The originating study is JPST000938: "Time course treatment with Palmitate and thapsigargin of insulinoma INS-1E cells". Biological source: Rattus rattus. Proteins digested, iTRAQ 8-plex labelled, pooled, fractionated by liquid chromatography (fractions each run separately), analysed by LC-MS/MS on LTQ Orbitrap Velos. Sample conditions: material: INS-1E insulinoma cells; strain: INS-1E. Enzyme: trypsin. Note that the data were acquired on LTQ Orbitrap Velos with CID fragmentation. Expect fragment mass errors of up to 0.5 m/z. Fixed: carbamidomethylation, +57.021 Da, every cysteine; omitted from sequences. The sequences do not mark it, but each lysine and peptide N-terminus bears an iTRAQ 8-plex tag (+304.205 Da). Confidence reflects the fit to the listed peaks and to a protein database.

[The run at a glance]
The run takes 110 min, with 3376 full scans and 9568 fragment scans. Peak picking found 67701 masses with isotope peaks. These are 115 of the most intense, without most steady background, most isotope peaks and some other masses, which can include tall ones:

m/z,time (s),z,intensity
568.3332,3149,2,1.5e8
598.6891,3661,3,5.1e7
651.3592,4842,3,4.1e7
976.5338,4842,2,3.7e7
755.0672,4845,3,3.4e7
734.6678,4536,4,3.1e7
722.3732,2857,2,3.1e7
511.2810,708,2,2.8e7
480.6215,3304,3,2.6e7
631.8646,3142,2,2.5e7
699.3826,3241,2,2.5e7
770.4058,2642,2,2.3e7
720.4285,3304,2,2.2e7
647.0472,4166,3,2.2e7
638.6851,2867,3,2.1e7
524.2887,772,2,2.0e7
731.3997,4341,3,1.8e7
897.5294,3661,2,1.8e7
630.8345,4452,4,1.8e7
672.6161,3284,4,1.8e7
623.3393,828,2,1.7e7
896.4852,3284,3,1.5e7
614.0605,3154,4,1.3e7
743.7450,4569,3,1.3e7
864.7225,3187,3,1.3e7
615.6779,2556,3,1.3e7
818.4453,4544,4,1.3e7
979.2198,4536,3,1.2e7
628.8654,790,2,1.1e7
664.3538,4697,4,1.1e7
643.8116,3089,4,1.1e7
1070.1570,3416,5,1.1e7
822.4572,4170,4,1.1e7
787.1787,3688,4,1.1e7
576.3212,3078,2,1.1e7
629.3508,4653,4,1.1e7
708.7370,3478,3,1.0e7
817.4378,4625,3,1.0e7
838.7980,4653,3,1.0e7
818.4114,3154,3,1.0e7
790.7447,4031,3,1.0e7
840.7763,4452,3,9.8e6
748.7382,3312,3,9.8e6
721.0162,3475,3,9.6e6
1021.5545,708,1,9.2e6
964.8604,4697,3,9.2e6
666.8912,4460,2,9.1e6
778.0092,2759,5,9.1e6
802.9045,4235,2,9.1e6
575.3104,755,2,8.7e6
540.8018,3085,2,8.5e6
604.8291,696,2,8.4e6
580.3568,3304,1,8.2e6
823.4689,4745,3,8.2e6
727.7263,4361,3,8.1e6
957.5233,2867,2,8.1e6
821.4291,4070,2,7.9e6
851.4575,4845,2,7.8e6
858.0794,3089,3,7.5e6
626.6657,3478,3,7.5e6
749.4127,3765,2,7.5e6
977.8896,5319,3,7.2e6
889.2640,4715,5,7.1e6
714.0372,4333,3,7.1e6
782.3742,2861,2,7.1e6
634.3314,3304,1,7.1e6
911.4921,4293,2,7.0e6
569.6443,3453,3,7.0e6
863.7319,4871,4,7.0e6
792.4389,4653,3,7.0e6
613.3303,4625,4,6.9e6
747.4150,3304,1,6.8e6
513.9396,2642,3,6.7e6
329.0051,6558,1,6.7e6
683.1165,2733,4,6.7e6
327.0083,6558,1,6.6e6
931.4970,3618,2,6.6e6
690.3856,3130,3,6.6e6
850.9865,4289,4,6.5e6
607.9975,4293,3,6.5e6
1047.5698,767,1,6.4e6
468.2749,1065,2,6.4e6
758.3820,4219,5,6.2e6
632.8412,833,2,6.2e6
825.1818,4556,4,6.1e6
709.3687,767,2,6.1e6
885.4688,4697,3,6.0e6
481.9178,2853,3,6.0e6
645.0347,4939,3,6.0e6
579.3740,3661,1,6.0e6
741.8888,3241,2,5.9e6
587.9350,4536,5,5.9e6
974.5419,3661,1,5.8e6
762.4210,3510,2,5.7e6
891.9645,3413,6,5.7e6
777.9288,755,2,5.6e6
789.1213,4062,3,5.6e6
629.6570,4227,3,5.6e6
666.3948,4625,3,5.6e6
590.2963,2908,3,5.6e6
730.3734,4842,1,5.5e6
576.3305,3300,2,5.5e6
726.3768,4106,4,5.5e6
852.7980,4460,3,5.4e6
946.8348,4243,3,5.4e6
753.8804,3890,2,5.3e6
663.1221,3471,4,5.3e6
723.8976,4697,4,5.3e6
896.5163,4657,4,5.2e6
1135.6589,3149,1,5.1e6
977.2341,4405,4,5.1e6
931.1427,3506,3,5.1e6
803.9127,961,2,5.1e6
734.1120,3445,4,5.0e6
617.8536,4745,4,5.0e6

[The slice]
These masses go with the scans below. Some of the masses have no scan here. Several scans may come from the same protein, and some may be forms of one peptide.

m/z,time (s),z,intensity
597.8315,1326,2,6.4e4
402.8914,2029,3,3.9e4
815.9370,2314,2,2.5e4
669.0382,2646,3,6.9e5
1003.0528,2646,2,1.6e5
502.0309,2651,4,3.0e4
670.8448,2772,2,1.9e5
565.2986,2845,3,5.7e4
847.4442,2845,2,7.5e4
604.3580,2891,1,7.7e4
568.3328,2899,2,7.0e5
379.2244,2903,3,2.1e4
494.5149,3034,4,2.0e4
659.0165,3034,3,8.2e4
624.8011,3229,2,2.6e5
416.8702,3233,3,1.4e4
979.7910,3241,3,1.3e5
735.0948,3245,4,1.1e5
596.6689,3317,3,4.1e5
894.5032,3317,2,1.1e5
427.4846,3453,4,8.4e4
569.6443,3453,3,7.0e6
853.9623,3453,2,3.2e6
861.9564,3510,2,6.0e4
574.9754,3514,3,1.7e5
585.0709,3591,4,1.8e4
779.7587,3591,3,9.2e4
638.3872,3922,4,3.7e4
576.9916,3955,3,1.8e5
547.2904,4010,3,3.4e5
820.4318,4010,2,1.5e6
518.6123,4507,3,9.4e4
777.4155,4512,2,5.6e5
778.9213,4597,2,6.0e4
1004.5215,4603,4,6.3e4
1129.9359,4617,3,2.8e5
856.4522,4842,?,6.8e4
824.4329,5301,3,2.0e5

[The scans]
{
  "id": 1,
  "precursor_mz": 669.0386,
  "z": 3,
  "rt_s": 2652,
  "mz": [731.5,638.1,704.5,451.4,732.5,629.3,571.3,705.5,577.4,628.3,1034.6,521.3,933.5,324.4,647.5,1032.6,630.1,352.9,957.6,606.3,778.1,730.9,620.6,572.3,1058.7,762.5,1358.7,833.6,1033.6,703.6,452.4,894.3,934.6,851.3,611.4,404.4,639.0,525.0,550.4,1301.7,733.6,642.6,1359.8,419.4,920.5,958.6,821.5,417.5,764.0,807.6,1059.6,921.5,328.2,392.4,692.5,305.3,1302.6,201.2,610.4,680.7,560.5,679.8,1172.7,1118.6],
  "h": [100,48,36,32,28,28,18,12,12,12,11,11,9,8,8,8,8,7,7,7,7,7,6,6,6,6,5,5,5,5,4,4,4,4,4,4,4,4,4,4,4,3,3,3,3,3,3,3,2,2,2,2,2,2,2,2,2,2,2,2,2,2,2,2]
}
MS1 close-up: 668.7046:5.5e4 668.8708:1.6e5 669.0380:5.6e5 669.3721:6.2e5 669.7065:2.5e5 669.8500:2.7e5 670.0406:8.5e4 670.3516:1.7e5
First choice: SEPIPETNEGPVK [99%]
From: Protein disulfide-isomerase A3 (Pdia3, P11598, Rattus norvegicus)
Explained peaks: {"b4": 731.5, "y9++": 638.1, "y4": 704.5, "y1": 451.4, "b4 isotope": 732.5, "y9-H2O++ or y9-NH3++": 629.3, "y4 isotope": 705.5, "b2": 521.3, "y3++": 324.4, "y3": 647.5, "y4++": 352.9, "b6": 957.6, "b12++": 778.1, "b7": 1058.7, "b10": 1358.7, "y5": 833.6, "y1 isotope": 452.4, "y7++": 525.0, "y2": 550.4, "b9": 1301.7, "b10 isotope": 1359.8, "b6 isotope": 958.6, "y12++": 807.6, "b7 isotope": 1059.6, "b1": 392.4, "b9 isotope": 1302.6, "b8": 1172.7}

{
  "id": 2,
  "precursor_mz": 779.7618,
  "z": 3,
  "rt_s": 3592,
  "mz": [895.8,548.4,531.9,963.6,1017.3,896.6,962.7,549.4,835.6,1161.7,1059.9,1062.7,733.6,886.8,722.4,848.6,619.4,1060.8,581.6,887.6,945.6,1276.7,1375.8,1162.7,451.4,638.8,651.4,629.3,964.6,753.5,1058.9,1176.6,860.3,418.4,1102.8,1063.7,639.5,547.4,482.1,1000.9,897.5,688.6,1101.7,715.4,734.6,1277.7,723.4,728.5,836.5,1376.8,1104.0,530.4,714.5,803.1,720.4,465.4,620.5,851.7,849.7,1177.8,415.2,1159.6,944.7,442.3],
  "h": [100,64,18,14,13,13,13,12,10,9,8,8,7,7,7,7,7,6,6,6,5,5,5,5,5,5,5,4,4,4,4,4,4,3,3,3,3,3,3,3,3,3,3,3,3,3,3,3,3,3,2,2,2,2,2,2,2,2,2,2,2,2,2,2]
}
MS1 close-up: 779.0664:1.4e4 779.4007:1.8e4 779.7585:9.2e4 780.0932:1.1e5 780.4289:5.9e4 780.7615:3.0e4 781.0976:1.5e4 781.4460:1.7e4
First choice: CSVAIQVVDVNDNAPK [99%]
From: RCG49561 (Pcdhb10, A6J366, Rattus norvegicus)
Explained peaks: {"b14++": 895.8, "y2": 548.4, "b6": 963.6, "y6": 962.7, "y2 isotope": 549.4, "b5": 835.6, "b8": 1161.7, "b7": 1062.7, "y4": 733.6, "b4": 722.4, "y5": 848.6, "y3": 619.4, "b9": 1276.7, "b10": 1375.8, "b8 isotope": 1162.7, "y1": 451.4, "b3": 651.4, "b6 isotope": 964.6, "y8": 1176.6, "b7 isotope": 1063.7, "y4 isotope": 734.6, "b9 isotope": 1277.7, "b4 isotope": 723.4, "b5 isotope": 836.5, "b10 isotope": 1376.8, "y2-H2O": 530.4, "b1": 465.4, "y3 isotope": 620.5, "y5 isotope": 849.7, "y8 isotope": 1177.8, "y8-NH3": 1159.6}

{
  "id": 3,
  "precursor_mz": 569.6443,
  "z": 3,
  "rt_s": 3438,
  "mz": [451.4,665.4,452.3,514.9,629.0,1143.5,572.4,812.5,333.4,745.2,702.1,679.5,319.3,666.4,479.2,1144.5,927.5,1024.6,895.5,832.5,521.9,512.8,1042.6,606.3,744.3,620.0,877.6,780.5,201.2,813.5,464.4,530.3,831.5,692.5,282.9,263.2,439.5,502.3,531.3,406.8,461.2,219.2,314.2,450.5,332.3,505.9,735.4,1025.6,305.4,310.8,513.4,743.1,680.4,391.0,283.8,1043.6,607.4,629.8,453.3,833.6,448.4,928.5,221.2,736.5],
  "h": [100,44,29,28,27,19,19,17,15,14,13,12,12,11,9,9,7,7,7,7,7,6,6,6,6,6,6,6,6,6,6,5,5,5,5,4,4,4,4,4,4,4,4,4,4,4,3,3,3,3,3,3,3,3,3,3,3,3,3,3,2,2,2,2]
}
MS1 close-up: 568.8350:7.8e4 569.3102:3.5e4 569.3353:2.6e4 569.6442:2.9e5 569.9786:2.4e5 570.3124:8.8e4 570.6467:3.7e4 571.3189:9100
First choice: M[Oxidation]NVFDTDLK [99%]
From: Sarcoplasmic/endoplasmic reticulum calcium ATPase 3 (Atp2a3, P18596, Rattus norvegicus)
Explained peaks: {"y1": 451.4, "b3": 665.4, "b6++": 514.9, "b7": 1143.5, "b7++": 572.4, "b4": 812.5, "b3++": 333.4, "y3": 679.5, "b3 isotope": 666.4, "b7 isotope": 1144.5, "b5": 927.5, "y6-H2O": 1024.6, "y5": 895.5, "y6++": 521.9, "y6": 1042.6, "y5-H2O": 877.6, "y4": 780.5, "b4 isotope": 813.5, "b5++": 464.4, "b4++": 406.8, "y3 isotope": 680.4, "y4++": 391.0, "y6 isotope": 1043.6, "y5++": 448.4, "b5 isotope": 928.5}

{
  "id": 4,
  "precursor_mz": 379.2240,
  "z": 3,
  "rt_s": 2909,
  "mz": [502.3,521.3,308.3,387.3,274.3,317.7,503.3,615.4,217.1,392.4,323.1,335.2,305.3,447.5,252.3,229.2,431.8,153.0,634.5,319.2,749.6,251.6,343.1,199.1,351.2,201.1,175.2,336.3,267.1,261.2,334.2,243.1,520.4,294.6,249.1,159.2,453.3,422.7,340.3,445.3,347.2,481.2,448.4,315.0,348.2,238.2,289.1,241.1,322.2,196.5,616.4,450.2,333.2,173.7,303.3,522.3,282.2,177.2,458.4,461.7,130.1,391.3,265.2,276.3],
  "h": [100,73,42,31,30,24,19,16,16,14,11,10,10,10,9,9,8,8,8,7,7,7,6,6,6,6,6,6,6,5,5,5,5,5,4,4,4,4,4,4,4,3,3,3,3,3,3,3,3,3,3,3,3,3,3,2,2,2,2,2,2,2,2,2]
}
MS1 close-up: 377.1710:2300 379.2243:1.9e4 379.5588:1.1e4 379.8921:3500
First choice: SELDIVR [99%]
From: Target of myb1 like 2 membrane trafficking protein (Tom1l2, A0A8I5ZP70, Rattus norvegicus)
Explained peaks: {"y4": 502.3, "b2": 521.3, "y5++": 308.3, "y3": 387.3, "y2": 274.3, "b3++": 317.7, "y5": 615.4, "b1": 392.4, "b5++": 431.8, "b3": 634.5, "b4": 749.6, "y1": 175.2, "b2 isotope": 522.3}

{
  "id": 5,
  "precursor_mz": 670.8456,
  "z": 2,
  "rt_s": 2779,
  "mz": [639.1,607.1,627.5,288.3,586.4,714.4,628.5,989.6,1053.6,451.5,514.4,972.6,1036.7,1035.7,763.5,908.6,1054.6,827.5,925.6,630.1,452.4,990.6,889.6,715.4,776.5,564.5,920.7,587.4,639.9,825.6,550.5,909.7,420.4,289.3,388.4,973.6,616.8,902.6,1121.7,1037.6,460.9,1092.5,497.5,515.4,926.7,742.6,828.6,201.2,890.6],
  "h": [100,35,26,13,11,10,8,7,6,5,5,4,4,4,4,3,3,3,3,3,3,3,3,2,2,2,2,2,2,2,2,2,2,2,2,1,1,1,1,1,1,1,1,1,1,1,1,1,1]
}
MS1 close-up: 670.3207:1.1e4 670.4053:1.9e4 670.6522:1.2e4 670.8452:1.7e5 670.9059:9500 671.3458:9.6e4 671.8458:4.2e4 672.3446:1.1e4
First choice: M[Oxidation]M[Oxidation]DIPEIR [99%]
From: Protein CMSS1 (Cmss1, Q5FVR6, Rattus norvegicus)
Explained peaks: {"y5": 627.5, "y2": 288.3, "b3": 714.4, "y5 isotope": 628.5, "b6": 1053.6, "y4": 514.4, "b6-H2O": 1035.7, "b6 isotope": 1054.6, "b4": 827.5, "y7": 889.6, "b3 isotope": 715.4, "y4 isotope": 515.4, "b4 isotope": 828.6, "y7 isotope": 890.6}

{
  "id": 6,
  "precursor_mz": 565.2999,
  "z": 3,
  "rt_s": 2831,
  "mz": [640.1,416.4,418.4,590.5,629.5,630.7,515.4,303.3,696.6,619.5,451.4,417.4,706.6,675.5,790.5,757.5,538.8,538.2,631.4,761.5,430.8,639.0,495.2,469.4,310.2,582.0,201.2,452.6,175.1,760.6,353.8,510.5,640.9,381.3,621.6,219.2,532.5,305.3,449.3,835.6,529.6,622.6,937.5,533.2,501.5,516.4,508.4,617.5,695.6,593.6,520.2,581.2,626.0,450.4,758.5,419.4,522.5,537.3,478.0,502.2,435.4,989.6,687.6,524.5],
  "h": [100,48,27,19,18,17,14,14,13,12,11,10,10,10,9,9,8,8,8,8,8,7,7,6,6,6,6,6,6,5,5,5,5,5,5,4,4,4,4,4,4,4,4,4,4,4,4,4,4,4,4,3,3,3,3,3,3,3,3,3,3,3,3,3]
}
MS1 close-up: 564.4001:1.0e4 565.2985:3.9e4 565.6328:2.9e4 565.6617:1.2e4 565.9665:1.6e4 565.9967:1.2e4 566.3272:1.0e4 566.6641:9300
First choice: LQEDM[Oxidation]QNVLQR [99%]
From: Acyl-CoA-binding domain-containing protein 5 (Acbd5, A0FKI7, Rattus norvegicus)
Explained peaks: {"b8++": 640.1, "y3": 416.4, "b1": 418.4, "b7++": 590.5, "y5": 629.5, "y4": 515.4, "y2": 303.3, "b9++": 696.6, "y3 isotope": 417.4, "b3": 675.5, "b4": 790.5, "y6": 757.5, "y10++": 639.0, "b5++": 469.4, "y1": 175.1, "y8++": 510.5, "b5": 937.5, "y4 isotope": 516.4, "y6 isotope": 758.5, "b1 isotope": 419.4}

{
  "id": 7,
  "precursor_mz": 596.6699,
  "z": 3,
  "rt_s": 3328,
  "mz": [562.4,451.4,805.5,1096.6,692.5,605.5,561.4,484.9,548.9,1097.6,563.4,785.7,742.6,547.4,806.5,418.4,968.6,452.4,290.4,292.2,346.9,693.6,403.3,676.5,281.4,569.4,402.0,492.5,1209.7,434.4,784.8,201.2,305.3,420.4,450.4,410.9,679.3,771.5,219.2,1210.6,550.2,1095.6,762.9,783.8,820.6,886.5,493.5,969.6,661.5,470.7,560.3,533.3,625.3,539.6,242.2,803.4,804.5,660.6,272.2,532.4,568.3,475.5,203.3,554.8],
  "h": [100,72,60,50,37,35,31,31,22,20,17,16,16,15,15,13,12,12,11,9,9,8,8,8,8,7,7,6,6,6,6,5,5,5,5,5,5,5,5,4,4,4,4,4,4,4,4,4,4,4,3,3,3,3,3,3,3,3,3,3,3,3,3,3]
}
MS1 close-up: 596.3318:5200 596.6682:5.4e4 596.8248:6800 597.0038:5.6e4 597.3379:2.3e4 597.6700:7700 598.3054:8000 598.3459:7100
First choice: LEEEYQIQK [99%]
From: ATP synthase mitochondrial F1 complex assembly factor 2 (Atpaf2, A0ABK0LH14, Rattus norvegicus)
Explained peaks: {"y1": 451.4, "b4": 805.5, "b6": 1096.6, "y3": 692.5, "b7++": 605.5, "y2-H2O": 561.4, "b5++": 484.9, "b6++": 548.9, "b6 isotope": 1097.6, "b2": 547.4, "b4 isotope": 806.5, "b1": 418.4, "b5": 968.6, "y1 isotope": 452.4, "y2++": 290.4, "y3++": 346.9, "y3 isotope": 693.6, "b4++": 403.3, "b3": 676.5, "y5++": 492.5, "b7": 1209.7, "y1-NH3": 434.4, "y4++": 410.9, "b7 isotope": 1210.6, "y4": 820.6, "b5 isotope": 969.6, "b8-H2O++": 660.6}

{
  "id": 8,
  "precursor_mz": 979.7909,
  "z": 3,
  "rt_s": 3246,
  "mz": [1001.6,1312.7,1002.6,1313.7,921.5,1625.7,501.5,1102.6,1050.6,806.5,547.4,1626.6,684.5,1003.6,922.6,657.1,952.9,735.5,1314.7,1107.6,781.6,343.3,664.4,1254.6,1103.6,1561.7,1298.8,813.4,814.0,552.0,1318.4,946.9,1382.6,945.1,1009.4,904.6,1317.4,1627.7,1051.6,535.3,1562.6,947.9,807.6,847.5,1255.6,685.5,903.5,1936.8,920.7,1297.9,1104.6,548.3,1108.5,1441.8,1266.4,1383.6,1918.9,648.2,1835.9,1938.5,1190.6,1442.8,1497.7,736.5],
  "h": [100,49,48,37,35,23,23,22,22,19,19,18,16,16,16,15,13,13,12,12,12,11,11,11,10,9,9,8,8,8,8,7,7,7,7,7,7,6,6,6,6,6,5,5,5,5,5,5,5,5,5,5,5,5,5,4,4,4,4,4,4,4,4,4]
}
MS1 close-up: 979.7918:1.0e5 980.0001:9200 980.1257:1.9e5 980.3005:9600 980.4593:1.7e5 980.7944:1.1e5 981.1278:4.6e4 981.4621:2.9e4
First choice: TEEAADEGM[Oxidation]QNEPLTPGYHGFPAR [99%]
From: RNA binding protein fox-1 homolog (Rbfox2, A6HSF3, Rattus norvegicus)
Explained peaks: {"y9": 1001.6, "y12": 1312.7, "y9 isotope": 1002.6, "y12 isotope": 1313.7, "b6": 921.5, "b12": 1625.7, "y9++": 501.5, "y10": 1102.6, "b7": 1050.6, "b5": 806.5, "y5": 547.4, "b12 isotope": 1626.6, "y6": 684.5, "b6 isotope": 922.6, "y12++": 657.1, "b4": 735.5, "b8": 1107.6, "y3": 343.3, "b3": 664.4, "b9": 1254.6, "y10 isotope": 1103.6, "b12++": 813.4, "y10++": 552.0, "b10": 1382.6, "y8": 904.6, "b7 isotope": 1051.6, "b2": 535.3, "b5 isotope": 807.6, "y7": 847.5, "b9 isotope": 1255.6, "y6 isotope": 685.5, "b6-H2O": 903.5, "y5 isotope": 548.3, "b8 isotope": 1108.5, "y13": 1441.8, "b10 isotope": 1383.6, "b15-H2O": 1918.9, "b14": 1835.9, "y13 isotope": 1442.8, "b4 isotope": 736.5}

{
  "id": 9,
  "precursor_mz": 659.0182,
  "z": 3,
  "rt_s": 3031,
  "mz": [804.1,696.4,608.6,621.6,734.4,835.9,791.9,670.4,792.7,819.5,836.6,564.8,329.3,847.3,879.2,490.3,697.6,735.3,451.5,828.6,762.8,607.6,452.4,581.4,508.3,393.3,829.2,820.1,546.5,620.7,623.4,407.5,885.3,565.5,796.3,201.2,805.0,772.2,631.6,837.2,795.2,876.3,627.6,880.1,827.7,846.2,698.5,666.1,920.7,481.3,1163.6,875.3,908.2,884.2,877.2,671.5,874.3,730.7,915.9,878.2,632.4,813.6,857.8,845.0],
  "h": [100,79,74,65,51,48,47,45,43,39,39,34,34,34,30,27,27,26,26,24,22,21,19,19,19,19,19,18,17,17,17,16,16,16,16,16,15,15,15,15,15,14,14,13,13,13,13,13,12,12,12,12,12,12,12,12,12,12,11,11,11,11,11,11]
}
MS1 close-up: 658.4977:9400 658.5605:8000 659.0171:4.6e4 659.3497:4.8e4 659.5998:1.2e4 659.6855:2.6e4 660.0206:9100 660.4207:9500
First choice: FEDKLPEDM[Oxidation]AR [99%]
From: Serine/threonine-protein kinase MRCK beta (Cdc42bpb, Q7TT49, Rattus norvegicus)
Explained peaks: {"b3": 696.4, "b5++": 621.6, "y6": 734.4, "b8++": 791.9, "b4++": 564.8, "b3 isotope": 697.6, "y6 isotope": 735.3, "b2": 581.4, "y4": 508.3, "y3": 393.3, "y8-H2O++": 631.6}

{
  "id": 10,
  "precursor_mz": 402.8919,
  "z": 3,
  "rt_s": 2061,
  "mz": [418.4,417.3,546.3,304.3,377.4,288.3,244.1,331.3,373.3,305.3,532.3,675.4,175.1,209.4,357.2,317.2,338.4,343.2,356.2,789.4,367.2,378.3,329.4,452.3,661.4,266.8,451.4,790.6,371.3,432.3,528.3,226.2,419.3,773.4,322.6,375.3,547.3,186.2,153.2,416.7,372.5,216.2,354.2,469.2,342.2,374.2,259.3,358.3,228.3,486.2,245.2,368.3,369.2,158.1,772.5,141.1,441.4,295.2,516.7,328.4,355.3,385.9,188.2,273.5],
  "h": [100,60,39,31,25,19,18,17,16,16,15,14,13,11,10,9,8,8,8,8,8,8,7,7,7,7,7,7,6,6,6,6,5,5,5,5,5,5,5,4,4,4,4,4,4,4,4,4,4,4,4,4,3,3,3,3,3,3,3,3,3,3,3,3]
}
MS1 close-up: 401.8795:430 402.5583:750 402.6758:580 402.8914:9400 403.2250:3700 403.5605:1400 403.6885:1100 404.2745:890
First choice: LNEELER [60%]; else INEEIER [40%]
From: Serine/threonine-protein kinase MRCK beta (Cdc42bpb, Q7TT49, Rattus norvegicus) (or a close relative)
Explained peaks for the first candidate: {"b1": 418.4, "y3": 417.3, "y4": 546.3, "y2": 304.3, "b3++": 331.3, "b2": 532.3, "y5": 675.4, "y1": 175.1, "y3++": 209.4, "y5++": 338.4, "y6": 789.4, "b5++": 452.3, "b3": 661.4, "b1 isotope": 419.3, "y4 isotope": 547.3, "y1-NH3": 158.1}

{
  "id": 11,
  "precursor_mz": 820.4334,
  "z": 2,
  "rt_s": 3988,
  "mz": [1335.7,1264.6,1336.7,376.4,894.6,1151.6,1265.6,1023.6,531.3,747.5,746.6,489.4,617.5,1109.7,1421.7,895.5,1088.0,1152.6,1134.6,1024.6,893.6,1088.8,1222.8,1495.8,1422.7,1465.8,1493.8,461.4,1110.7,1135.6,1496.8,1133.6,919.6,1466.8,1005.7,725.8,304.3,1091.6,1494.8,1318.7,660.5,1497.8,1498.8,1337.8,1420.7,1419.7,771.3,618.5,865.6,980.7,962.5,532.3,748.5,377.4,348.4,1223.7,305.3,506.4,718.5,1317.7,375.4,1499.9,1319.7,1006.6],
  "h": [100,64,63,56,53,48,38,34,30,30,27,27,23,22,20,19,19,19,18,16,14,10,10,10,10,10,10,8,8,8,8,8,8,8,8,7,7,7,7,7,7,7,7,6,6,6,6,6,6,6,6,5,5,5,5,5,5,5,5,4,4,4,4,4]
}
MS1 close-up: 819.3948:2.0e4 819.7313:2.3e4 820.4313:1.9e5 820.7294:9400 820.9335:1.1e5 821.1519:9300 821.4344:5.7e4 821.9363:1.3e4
First choice: ALQEFSELNER [99%]
From: Serine/threonine-protein kinase MRCK beta (Cdc42bpb, Q7TT49, Rattus norvegicus)
Explained peaks: {"y10": 1264.6, "b1": 376.4, "y7": 894.6, "y9": 1151.6, "y10 isotope": 1265.6, "y8": 1023.6, "y4": 531.3, "y6": 747.5, "b4": 746.6, "b2": 489.4, "b3": 617.5, "b7": 1109.7, "y7 isotope": 895.5, "y9 isotope": 1152.6, "y9-NH3": 1134.6, "y8 isotope": 1024.6, "b5": 893.6, "b8": 1222.8, "b10": 1465.8, "a2": 461.4, "b7 isotope": 1110.7, "y9-NH3 isotope": 1135.6, "y9-H2O": 1133.6, "b10 isotope": 1466.8, "y8-H2O": 1005.7, "y2": 304.3, "b7-H2O": 1091.6, "y5": 660.5, "b3 isotope": 618.5, "a5": 865.6, "b6": 980.7, "b6-H2O": 962.5, "y4 isotope": 532.3, "y6 isotope": 748.5, "b1 isotope": 377.4, "a1": 348.4, "b8 isotope": 1223.7, "a4": 718.5}

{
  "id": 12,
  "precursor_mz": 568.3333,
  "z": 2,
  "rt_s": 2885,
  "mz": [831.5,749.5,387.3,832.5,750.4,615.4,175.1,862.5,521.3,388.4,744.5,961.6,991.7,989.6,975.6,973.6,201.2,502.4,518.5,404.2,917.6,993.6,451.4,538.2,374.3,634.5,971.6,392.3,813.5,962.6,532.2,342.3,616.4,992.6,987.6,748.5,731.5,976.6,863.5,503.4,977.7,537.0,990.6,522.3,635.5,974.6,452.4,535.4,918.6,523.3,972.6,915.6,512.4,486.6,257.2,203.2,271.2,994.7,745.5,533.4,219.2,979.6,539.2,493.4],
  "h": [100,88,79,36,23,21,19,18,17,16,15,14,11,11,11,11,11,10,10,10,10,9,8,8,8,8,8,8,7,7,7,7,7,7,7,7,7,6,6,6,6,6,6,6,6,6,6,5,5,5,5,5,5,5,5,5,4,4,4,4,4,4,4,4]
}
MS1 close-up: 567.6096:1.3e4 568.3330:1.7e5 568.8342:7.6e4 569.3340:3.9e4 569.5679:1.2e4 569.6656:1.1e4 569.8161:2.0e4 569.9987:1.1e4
The same neutral mass as scan 4, at another charge and at about the same time. Recurring here: that scan's b1, b2, b3, b4, y1, y3, y4 and y5.
First choice: SELDIVR [99%]
From: Target of myb1 like 2 membrane trafficking protein (Tom1l2, A0A8I5ZP70, Rattus norvegicus)
Explained peaks: {"b4": 749.5, "y3": 387.3, "b4 isotope": 750.4, "y5": 615.4, "y1": 175.1, "b5": 862.5, "b2": 521.3, "y3 isotope": 388.4, "y6": 744.5, "b6": 961.6, "y4": 502.4, "b3": 634.5, "b1": 392.3, "b6 isotope": 962.6, "b4-H2O": 731.5, "b5 isotope": 863.5, "b2 isotope": 522.3, "y2-NH3": 257.2, "y6 isotope": 745.5, "a2": 493.4}

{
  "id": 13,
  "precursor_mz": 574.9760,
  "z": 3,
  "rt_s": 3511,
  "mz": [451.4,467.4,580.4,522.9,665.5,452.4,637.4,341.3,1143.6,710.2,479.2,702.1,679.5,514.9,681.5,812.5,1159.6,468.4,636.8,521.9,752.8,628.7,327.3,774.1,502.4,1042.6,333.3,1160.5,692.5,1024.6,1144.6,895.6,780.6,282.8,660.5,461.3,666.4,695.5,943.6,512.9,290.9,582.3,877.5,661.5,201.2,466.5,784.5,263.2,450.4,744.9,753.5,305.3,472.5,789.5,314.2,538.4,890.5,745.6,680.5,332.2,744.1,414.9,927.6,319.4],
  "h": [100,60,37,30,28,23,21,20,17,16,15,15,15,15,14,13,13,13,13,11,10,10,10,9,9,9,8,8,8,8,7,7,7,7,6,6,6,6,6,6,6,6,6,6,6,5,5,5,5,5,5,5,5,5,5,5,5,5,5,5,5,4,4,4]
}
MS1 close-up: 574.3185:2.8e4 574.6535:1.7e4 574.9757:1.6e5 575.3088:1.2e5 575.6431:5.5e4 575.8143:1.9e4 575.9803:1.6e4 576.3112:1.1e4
Relative to scan 3, this peptide measures about 16.00 Da heavier. Recurring here: that scan's y1, y3, y4, y5, y6 and y6++. Moved by the same mass, divided by the ion's charge: that scan's b3 to 681.5, b3++ to 341.3, b4++ to 414.9, b5 to 943.6, b5++ to 472.5.
First choice: M[Dioxidation]NVFDTDLK [90%]
From: Sarcoplasmic/endoplasmic reticulum calcium ATPase 3 (Atp2a3, P18596, Rattus norvegicus)
Explained peaks: {"y1": 451.4, "b7++": 580.4, "b6++": 522.9, "y1 isotope": 452.4, "b3++": 341.3, "y3": 679.5, "b3": 681.5, "b7": 1159.6, "b8++": 636.8, "y6++": 521.9, "y8++": 628.7, "y6": 1042.6, "b7 isotope": 1160.5, "y6-H2O": 1024.6, "y5": 895.6, "y4": 780.6, "y2++": 282.8, "b5": 943.6, "y6-H2O++": 512.9, "b2": 582.3, "y5-H2O": 877.5, "b5++": 472.5, "y3 isotope": 680.5, "b4++": 414.9}

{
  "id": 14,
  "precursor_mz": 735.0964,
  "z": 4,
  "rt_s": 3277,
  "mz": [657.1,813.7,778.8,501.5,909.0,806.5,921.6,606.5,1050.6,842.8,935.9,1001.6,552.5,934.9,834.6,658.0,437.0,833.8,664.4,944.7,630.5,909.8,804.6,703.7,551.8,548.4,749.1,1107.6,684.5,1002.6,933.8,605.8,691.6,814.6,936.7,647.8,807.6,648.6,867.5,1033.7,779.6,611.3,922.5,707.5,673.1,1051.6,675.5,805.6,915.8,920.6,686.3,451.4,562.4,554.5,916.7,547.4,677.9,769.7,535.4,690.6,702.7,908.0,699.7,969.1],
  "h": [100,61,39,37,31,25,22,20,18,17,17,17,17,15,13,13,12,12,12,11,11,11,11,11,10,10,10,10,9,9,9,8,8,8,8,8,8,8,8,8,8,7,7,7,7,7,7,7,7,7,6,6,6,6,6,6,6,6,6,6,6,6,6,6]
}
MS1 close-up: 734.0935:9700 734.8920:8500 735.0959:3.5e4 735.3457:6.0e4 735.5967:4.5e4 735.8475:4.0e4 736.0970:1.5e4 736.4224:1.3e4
Same neutral mass as scan 8, at another charge. Recurring here: that scan's b7, b8, b12++, y5, y6, y9, y9++ and y12++.
First choice: TEEAADEGM[Oxidation]QNEPLTPGYHGFPAR [99%]
From: RNA binding protein fox-1 homolog (Rbfox2, A6HSF3, Rattus norvegicus)
Explained peaks: {"y12++": 657.1, "b12++": 813.7, "y14++": 778.8, "y9++": 501.5, "b5": 806.5, "b6": 921.6, "b7": 1050.6, "y15++": 842.8, "y9": 1001.6, "b3": 664.4, "y17++": 944.7, "b12-H2O++": 804.6, "b8": 1107.6, "y6": 684.5, "y9 isotope": 1002.6, "b5 isotope": 807.6, "b6 isotope": 922.5, "a4": 707.5, "b7 isotope": 1051.6, "y5": 547.4, "b2": 535.4, "b15++": 969.1}

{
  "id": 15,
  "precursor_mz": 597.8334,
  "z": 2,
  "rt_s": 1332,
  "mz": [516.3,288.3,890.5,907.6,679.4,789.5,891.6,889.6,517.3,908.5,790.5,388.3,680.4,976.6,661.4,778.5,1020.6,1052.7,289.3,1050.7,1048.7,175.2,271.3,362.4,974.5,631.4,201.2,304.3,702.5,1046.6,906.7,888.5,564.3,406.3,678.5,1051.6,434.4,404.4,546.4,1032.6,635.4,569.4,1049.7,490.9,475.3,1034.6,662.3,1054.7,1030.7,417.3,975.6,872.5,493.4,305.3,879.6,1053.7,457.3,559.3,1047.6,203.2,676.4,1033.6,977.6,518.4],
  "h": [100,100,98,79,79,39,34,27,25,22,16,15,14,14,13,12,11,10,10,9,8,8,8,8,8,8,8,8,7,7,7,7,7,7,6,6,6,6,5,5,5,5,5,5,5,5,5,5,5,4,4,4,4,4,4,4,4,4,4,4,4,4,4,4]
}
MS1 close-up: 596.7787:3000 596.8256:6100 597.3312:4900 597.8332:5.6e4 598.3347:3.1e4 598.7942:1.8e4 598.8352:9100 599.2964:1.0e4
First choice: TSADVEIR [99%]
From: Snf2-related CREBBP activator protein (Srcap, A0A8I5ZYJ1, Rattus norvegicus)
Explained peaks: {"y4": 516.3, "y2": 288.3, "b6": 907.6, "b4": 679.4, "y7": 789.5, "b6-H2O": 889.6, "y4 isotope": 517.3, "b6 isotope": 908.5, "y7 isotope": 790.5, "b4 isotope": 680.4, "b4-H2O": 661.4, "b5": 778.5, "b7": 1020.6, "y1": 175.2, "y2-NH3": 271.3, "y5": 631.4, "y6": 702.5, "b3": 564.3, "b1": 406.3, "b3-H2O": 546.4, "b2-H2O": 475.3, "b4-H2O isotope": 662.3, "y3": 417.3, "b2": 493.4}

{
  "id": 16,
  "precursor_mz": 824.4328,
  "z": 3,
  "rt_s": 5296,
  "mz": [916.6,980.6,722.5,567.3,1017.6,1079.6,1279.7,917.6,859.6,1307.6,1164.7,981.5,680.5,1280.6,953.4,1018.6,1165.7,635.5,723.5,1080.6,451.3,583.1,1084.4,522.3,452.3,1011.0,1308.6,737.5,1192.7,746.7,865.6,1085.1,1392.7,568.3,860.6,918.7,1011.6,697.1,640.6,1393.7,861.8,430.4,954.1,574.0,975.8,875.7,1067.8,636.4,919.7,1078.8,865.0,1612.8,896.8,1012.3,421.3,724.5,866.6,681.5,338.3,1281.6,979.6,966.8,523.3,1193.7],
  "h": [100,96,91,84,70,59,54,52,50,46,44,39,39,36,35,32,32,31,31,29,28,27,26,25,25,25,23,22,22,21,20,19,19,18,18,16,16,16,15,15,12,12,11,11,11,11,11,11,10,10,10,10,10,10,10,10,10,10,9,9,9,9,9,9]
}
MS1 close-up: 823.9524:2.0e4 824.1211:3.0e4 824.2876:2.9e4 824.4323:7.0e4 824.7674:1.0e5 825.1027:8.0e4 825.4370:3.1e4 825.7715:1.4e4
First choice: FDLGQDVIDFTGHSLALYR [99%]
From: Rab GDP dissociation inhibitor beta (Gdi2, P50399, Rattus norvegicus)
Explained peaks: {"y8": 916.6, "b6": 980.6, "y6": 722.5, "b2": 567.3, "y9": 1017.6, "b7": 1079.6, "y11": 1279.7, "y8 isotope": 917.6, "y7": 859.6, "b9": 1307.6, "y10": 1164.7, "b6 isotope": 981.5, "b3": 680.5, "y11 isotope": 1280.6, "y17++": 953.4, "y9 isotope": 1018.6, "y10 isotope": 1165.7, "y5": 635.5, "y6 isotope": 723.5, "b7 isotope": 1080.6, "y3": 451.3, "y10++": 583.1, "y4": 522.3, "b16++ or y18++": 1011.0, "b9 isotope": 1308.6, "b4": 737.5, "b8": 1192.7, "y13++": 746.7, "b5": 865.6, "y12": 1392.7, "b2 isotope": 568.3, "y7 isotope": 860.6, "y12++": 697.1, "y11++": 640.6, "y12 isotope": 1393.7, "y7++": 430.4, "y10-H2O++": 574.0, "b15++": 975.8, "b13++": 875.7, "b17++": 1067.8, "y5 isotope": 636.4, "b12": 1612.8, "y16++": 896.8, "b5 isotope": 866.6, "b3 isotope": 681.5, "y2": 338.3, "y4 isotope": 523.3, "b8 isotope": 1193.7}

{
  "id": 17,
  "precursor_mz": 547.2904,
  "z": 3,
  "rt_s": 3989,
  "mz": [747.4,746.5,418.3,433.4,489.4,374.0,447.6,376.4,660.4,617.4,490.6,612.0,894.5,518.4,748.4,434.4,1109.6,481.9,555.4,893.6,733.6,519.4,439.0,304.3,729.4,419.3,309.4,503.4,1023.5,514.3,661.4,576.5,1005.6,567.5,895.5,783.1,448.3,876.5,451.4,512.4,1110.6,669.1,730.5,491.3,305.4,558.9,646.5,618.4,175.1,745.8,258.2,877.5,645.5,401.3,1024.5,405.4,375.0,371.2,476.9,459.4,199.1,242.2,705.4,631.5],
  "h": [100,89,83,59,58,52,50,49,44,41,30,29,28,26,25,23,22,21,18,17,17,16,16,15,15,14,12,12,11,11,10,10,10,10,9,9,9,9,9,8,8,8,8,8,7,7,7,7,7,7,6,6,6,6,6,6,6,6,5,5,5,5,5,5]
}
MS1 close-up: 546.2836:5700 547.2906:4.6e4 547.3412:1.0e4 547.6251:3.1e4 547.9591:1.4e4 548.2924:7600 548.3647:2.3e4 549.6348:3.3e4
Same neutral mass as scan 11, in a different charge state and at about the same time. Shared peaks include scan 11's b4, b5, b7, y2, y5, y6, y7 and y8.
First choice: ALQEFSELNER [99%]
From: Serine/threonine-protein kinase MRCK beta (Cdc42bpb, Q7TT49, Rattus norvegicus)
Explained peaks: {"y6": 747.4, "b4": 746.5, "y3": 418.3, "b2": 489.4, "b4++ or y6++": 374.0, "b5++": 447.6, "b1": 376.4, "y5": 660.4, "b3": 617.4, "b8++": 612.0, "y7": 894.5, "y6 isotope": 748.4, "b7": 1109.6, "b6-H2O++": 481.9, "b7++": 555.4, "b5": 893.6, "b10++": 733.6, "y2": 304.3, "y6-H2O or b4-NH3": 729.4, "y3 isotope": 419.3, "b3++": 309.4, "y8-H2O++": 503.4, "y8": 1023.5, "y4-NH3": 514.3, "y5 isotope": 661.4, "y9++": 576.5, "y8-H2O": 1005.6, "y9-H2O++": 567.5, "y7 isotope": 895.5, "y7-H2O or b5-NH3": 876.5, "y8++": 512.4, "b7 isotope": 1110.6, "b9++": 669.1, "b3 isotope": 618.4, "y1": 175.1, "y3-NH3": 401.3, "y8 isotope": 1024.5}

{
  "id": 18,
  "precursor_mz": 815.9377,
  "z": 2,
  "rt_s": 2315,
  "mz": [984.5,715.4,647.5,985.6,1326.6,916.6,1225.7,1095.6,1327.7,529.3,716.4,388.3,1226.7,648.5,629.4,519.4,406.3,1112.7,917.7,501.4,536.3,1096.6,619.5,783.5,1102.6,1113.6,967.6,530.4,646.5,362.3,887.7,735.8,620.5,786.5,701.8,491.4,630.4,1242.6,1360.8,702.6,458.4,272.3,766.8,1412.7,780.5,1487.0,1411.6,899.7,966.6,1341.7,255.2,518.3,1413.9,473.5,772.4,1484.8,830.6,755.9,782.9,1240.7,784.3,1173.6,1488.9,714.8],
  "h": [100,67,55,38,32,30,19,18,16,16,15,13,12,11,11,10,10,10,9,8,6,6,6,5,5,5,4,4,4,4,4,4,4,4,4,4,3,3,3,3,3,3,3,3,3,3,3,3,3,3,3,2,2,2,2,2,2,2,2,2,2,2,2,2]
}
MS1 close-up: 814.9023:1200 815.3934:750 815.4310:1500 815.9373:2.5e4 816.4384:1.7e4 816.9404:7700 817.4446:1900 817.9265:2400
First choice: TLQPGDGEASVPR [99%]
From: Multiple epidermal growth factor-like domains protein 8 (Megf8, Q9QYP0, Rattus norvegicus)
Explained peaks: {"y10": 984.5, "y7": 715.4, "b3": 647.5, "y10 isotope": 985.6, "b6": 916.6, "y12": 1225.7, "y11-NH3": 1095.6, "y5": 529.3, "y7 isotope": 716.4, "y12 isotope": 1226.7, "b3 isotope": 648.5, "b3-H2O": 629.4, "b2": 519.4, "b1": 406.3, "y11": 1112.7, "b6 isotope": 917.7, "b2-H2O": 501.4, "y11-NH3 isotope": 1096.6, "a3": 619.5, "b5-H2O": 783.5, "b8": 1102.6, "y11 isotope": 1113.6, "y5 isotope": 530.4, "a2": 491.4, "b10-H2O": 1242.6, "y4": 458.4, "y2": 272.3, "b6-NH3": 899.7, "y10-H2O": 966.6, "b11-H2O": 1341.7, "y2-NH3": 255.2, "b9": 1173.6}

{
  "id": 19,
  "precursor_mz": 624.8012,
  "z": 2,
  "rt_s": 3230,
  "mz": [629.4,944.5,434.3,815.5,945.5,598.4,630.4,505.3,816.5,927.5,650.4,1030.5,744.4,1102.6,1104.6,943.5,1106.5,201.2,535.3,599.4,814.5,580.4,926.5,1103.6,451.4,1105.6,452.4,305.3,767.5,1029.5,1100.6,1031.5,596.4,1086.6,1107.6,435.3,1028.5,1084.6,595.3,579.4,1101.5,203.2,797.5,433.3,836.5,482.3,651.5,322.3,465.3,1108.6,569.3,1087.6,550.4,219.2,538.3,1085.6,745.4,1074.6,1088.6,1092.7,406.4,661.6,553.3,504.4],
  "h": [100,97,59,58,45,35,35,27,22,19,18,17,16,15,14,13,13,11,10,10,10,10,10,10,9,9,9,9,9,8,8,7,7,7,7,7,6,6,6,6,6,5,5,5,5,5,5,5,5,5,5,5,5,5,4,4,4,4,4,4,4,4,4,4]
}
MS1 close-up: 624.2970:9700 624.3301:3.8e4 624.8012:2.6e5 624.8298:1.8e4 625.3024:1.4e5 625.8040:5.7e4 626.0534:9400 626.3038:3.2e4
First choice: EADFCFR [90%]
From: Vacuolar protein sorting-associated protein 18 homolog (Vps18, F7F0E9, Rattus norvegicus)
Explained peaks: {"y4": 629.4, "b1": 434.3, "y6": 815.5, "y4 isotope": 630.4, "b2": 505.3, "y6 isotope": 816.5, "b5": 927.5, "y5": 744.4, "y2-NH3": 305.3, "b4": 767.5, "b1 isotope": 435.3, "y3": 482.3, "y2": 322.3, "y3-NH3": 465.3, "y5 isotope": 745.4, "b6": 1074.6, "a1": 406.4}

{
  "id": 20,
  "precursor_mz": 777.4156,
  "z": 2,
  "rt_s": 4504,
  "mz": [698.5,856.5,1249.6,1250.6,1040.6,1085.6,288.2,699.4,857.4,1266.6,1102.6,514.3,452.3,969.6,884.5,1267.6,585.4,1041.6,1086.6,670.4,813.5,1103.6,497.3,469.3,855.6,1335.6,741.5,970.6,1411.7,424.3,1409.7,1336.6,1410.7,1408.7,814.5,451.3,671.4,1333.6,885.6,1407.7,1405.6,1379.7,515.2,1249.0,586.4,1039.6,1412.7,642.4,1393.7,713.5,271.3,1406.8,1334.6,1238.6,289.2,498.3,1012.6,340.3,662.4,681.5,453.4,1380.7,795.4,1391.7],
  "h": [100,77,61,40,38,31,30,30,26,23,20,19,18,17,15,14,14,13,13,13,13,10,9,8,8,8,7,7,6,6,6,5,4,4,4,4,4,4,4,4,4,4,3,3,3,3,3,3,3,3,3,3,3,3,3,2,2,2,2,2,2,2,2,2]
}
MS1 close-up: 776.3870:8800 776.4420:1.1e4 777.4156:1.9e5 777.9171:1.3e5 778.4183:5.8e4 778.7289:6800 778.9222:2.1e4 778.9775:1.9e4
First choice: FW[Dioxidation]ADLAPELR [90%]
From: UDP-N-acetylhexosamine pyrophosphorylase-like protein 1 (Uap1l1, B5DEH4, Rattus norvegicus)
Explained peaks: {"y6": 698.5, "b4": 856.5, "b6": 1040.6, "y9-NH3": 1085.6, "y2": 288.2, "y6 isotope": 699.4, "b4 isotope": 857.4, "b8": 1266.6, "y9": 1102.6, "y4": 514.3, "b1": 452.3, "b5": 969.6, "y8": 884.5, "b8 isotope": 1267.6, "y5": 585.4, "b6 isotope": 1041.6, "y9-NH3 isotope": 1086.6, "b2": 670.4, "y7": 813.5, "y9 isotope": 1103.6, "y4-NH3": 497.3, "b3": 741.5, "b5 isotope": 970.6, "a1": 424.3, "y7 isotope": 814.5, "b2 isotope": 671.4, "y8 isotope": 885.6, "b9": 1379.7, "y4 isotope": 515.2, "y5 isotope": 586.4, "a2": 642.4, "a3": 713.5, "y2-NH3": 271.3, "a8": 1238.6, "y4-NH3 isotope": 498.3, "a6": 1012.6, "y6-NH3": 681.5, "b1 isotope": 453.4, "b9 isotope": 1380.7, "y7-H2O": 795.4}

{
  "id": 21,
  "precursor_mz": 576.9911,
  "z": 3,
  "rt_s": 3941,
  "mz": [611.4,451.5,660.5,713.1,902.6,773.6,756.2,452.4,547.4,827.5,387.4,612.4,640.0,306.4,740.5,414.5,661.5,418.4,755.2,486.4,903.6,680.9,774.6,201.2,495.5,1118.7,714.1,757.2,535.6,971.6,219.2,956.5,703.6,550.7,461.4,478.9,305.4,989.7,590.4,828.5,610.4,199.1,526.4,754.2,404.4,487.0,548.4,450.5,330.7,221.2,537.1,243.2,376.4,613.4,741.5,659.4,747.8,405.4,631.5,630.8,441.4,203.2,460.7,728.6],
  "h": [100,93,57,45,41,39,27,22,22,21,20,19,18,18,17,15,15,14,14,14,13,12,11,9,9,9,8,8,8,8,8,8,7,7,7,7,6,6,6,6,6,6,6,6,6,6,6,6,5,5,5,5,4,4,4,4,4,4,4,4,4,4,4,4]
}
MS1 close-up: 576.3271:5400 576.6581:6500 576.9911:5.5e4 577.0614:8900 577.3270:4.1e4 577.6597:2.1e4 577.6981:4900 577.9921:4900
First choice: IEILESECK [99%]
From: Hook microtubule-tethering protein 1 (Hook1, A0ABK0LH30, Rattus norvegicus)
Explained peaks: {"y2": 611.4, "y1": 451.5, "b3": 660.5, "b5": 902.6, "b4": 773.6, "y1 isotope": 452.4, "b2": 547.4, "y4": 827.5, "b4++": 387.4, "y2 isotope": 612.4, "b8++": 640.0, "y2++": 306.4, "y3": 740.5, "y4++": 414.5, "b3 isotope": 661.5, "b1": 418.4, "b6-H2O++": 486.4, "b5 isotope": 903.6, "b4 isotope": 774.6, "b6++": 495.5, "b7": 1118.7, "y6++": 535.6, "b6-H2O": 971.6, "y5": 956.5, "y5++": 478.9, "b6": 989.7, "y4 isotope": 828.5, "b2 isotope": 548.4, "y3 isotope": 741.5}

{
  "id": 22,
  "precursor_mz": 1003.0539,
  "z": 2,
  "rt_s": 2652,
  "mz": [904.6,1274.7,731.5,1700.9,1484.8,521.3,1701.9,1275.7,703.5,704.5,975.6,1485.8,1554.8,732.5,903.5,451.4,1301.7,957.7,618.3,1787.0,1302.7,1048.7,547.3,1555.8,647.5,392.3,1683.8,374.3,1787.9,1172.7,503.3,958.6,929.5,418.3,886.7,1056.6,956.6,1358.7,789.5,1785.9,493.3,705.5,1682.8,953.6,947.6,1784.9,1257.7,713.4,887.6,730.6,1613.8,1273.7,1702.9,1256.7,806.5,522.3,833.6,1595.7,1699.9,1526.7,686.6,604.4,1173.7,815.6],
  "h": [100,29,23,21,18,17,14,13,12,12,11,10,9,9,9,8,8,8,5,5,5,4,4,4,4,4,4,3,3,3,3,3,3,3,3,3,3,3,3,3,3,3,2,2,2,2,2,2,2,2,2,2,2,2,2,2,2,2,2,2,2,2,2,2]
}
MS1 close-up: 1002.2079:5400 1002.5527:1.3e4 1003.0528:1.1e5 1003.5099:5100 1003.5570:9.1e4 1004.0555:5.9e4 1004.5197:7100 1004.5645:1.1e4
Same neutral mass as scan 1, in a different charge state and at about the same time. Recurring here: scan 1's b6, b8, b9, b10, y1, y3, y4 and y5.
First choice: SEPIPETNEGPVK [99%]
From: Protein disulfide-isomerase A3 (Pdia3, P11598, Rattus norvegicus)
Explained peaks: {"y9": 1274.7, "b4": 731.5, "y11": 1484.8, "b2": 521.3, "y9 isotope": 1275.7, "a4": 703.5, "y4": 704.5, "y11 isotope": 1485.8, "b12": 1554.8, "b4 isotope": 732.5, "y1": 451.4, "b9": 1301.7, "b6": 957.7, "b3": 618.3, "b9 isotope": 1302.7, "y7": 1048.7, "b12 isotope": 1555.8, "y3": 647.5, "b1": 392.3, "b8": 1172.7, "b2-H2O": 503.3, "b6 isotope": 958.6, "b10": 1358.7, "a2": 493.3, "y4 isotope": 705.5, "y6": 947.6, "y9-NH3": 1257.7, "b4-H2O": 713.4, "y12": 1613.8, "a9": 1273.7, "y9-H2O": 1256.7, "b2 isotope": 522.3, "y5": 833.6, "y4-H2O": 686.6, "b8 isotope": 1173.7}

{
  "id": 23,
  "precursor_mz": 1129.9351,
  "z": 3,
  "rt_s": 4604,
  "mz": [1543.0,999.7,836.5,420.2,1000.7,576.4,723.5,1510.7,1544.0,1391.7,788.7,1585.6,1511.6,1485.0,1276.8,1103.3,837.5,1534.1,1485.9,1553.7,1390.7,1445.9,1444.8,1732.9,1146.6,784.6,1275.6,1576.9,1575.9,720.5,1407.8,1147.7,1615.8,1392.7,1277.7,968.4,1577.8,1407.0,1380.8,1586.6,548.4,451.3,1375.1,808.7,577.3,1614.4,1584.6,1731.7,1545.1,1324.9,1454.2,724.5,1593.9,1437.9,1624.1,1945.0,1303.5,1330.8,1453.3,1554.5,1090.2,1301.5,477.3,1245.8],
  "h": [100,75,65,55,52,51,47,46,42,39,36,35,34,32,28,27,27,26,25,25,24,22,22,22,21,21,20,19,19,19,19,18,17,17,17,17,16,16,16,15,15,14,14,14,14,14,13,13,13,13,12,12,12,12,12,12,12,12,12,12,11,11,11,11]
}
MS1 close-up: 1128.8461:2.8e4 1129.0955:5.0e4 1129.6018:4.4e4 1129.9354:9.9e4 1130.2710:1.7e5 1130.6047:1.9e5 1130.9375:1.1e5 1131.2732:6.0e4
First choice: DGVFLYFEDNAGVIVNNKGEM[Oxidation]K [99%]
From: Large ribosomal subunit protein uL14 (Rpl23, P62832, Rattus norvegicus)
Explained peaks: {"y13++ or b6": 999.7, "b5": 836.5, "b1": 420.2, "b3": 576.4, "b4": 723.5, "y8": 1544.0, "b11++": 788.7, "y21++": 1485.0, "y17++": 1276.8, "b5 isotope": 837.5, "b9": 1390.7, "y7 isotope": 1445.9, "y7": 1444.8, "b7": 1146.6, "y4": 784.6, "b8": 1275.6, "b11 isotope": 1576.9, "b11": 1575.9, "b7 isotope": 1147.7, "b12-NH3": 1615.8, "y19++": 1407.0, "a3": 548.4, "y1": 451.3, "b3 isotope": 577.3, "b13": 1731.7, "y8 isotope": 1545.1, "b4 isotope": 724.5, "y6": 1330.8, "b2": 477.3}

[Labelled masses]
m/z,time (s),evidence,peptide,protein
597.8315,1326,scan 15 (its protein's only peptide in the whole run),TSADVEIR,Srcap (rests on one peptide)
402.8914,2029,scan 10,LNEELER (I or L uncertain),Cdc42bpb (or a close relative)
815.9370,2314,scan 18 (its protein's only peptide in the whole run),TLQPGDGEASVPR,Megf8 (rests on one peptide)
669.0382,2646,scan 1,SEPIPETNEGPVK,Pdia3
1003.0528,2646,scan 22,SEPIPETNEGPVK,Pdia3
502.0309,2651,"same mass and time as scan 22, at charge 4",SEPIPETNEGPVK,Pdia3
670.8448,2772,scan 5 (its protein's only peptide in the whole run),M[Oxidation]M[Oxidation]DIPEIR,Cmss1 (rests on one peptide)
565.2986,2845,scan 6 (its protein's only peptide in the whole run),LQEDM[Oxidation]QNVLQR,Acbd5 (rests on one peptide)
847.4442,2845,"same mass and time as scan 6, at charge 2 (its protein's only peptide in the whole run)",LQEDM[Oxidation]QNVLQR,Acbd5 (rests on one peptide)
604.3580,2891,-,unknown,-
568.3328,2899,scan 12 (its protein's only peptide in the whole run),SELDIVR,Tom1l2 (rests on one peptide)
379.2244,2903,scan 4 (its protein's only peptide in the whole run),SELDIVR,Tom1l2 (rests on one peptide)
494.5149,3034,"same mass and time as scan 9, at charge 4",FEDKLPEDM[Oxidation]AR,Cdc42bpb
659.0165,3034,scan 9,FEDKLPEDM[Oxidation]AR,Cdc42bpb
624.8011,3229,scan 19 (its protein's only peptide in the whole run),EADFCFR,Vps18 (rests on one peptide)
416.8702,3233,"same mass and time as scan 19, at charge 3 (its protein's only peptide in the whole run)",EADFCFR,Vps18 (rests on one peptide)
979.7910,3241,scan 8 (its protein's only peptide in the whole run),TEEAADEGM[Oxidation]QNEPLTPGYHGFPAR,Rbfox2 (rests on one peptide)
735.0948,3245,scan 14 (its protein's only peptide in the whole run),TEEAADEGM[Oxidation]QNEPLTPGYHGFPAR,Rbfox2 (rests on one peptide)
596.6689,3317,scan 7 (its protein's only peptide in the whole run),LEEEYQIQK,Atpaf2 (rests on one peptide)
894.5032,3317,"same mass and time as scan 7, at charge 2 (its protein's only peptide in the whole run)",LEEEYQIQK,Atpaf2 (rests on one peptide)
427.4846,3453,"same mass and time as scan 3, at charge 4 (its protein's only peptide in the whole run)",M[Oxidation]NVFDTDLK,Atp2a3 (rests on one peptide)
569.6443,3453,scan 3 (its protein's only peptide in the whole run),M[Oxidation]NVFDTDLK,Atp2a3 (rests on one peptide)
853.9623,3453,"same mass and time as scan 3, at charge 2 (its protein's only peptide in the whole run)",M[Oxidation]NVFDTDLK,Atp2a3 (rests on one peptide)
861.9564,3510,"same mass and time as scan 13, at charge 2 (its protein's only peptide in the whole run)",M[Dioxidation]NVFDTDLK,Atp2a3 (rests on one peptide)
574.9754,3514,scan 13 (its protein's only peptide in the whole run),M[Dioxidation]NVFDTDLK,Atp2a3 (rests on one peptide)
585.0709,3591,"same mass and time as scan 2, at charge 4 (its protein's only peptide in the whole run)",CSVAIQVVDVNDNAPK,Pcdhb10 (rests on one peptide)
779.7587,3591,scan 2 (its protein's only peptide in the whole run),CSVAIQVVDVNDNAPK,Pcdhb10 (rests on one peptide)
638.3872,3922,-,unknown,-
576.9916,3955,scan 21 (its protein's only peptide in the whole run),IEILESECK,Hook1 (rests on one peptide)
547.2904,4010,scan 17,ALQEFSELNER,Cdc42bpb
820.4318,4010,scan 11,ALQEFSELNER,Cdc42bpb
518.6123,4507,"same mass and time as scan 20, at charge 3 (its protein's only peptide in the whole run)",FW[Dioxidation]ADLAPELR,Uap1l1 (rests on one peptide)
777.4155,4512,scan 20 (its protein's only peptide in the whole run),FW[Dioxidation]ADLAPELR,Uap1l1 (rests on one peptide)
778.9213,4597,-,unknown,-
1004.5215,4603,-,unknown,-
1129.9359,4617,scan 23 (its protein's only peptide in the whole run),DGVFLYFEDNAGVIVNNKGEM[Oxidation]K,Rpl23 (rests on one peptide)
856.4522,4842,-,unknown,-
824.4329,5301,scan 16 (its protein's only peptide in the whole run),FDLGQDVIDFTGHSLALYR,Gdi2 (rests on one peptide)

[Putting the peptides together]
- Scans 9, 10, 11 and 17: 3 peptides of Serine/threonine-protein kinase MRCK beta (Cdc42bpb, Q7TT49, Rattus norvegicus). These scans cover residues 168-178, 490-496 and 573-583 of its 1713 residues. 1 of the peptides could also come from a close relative.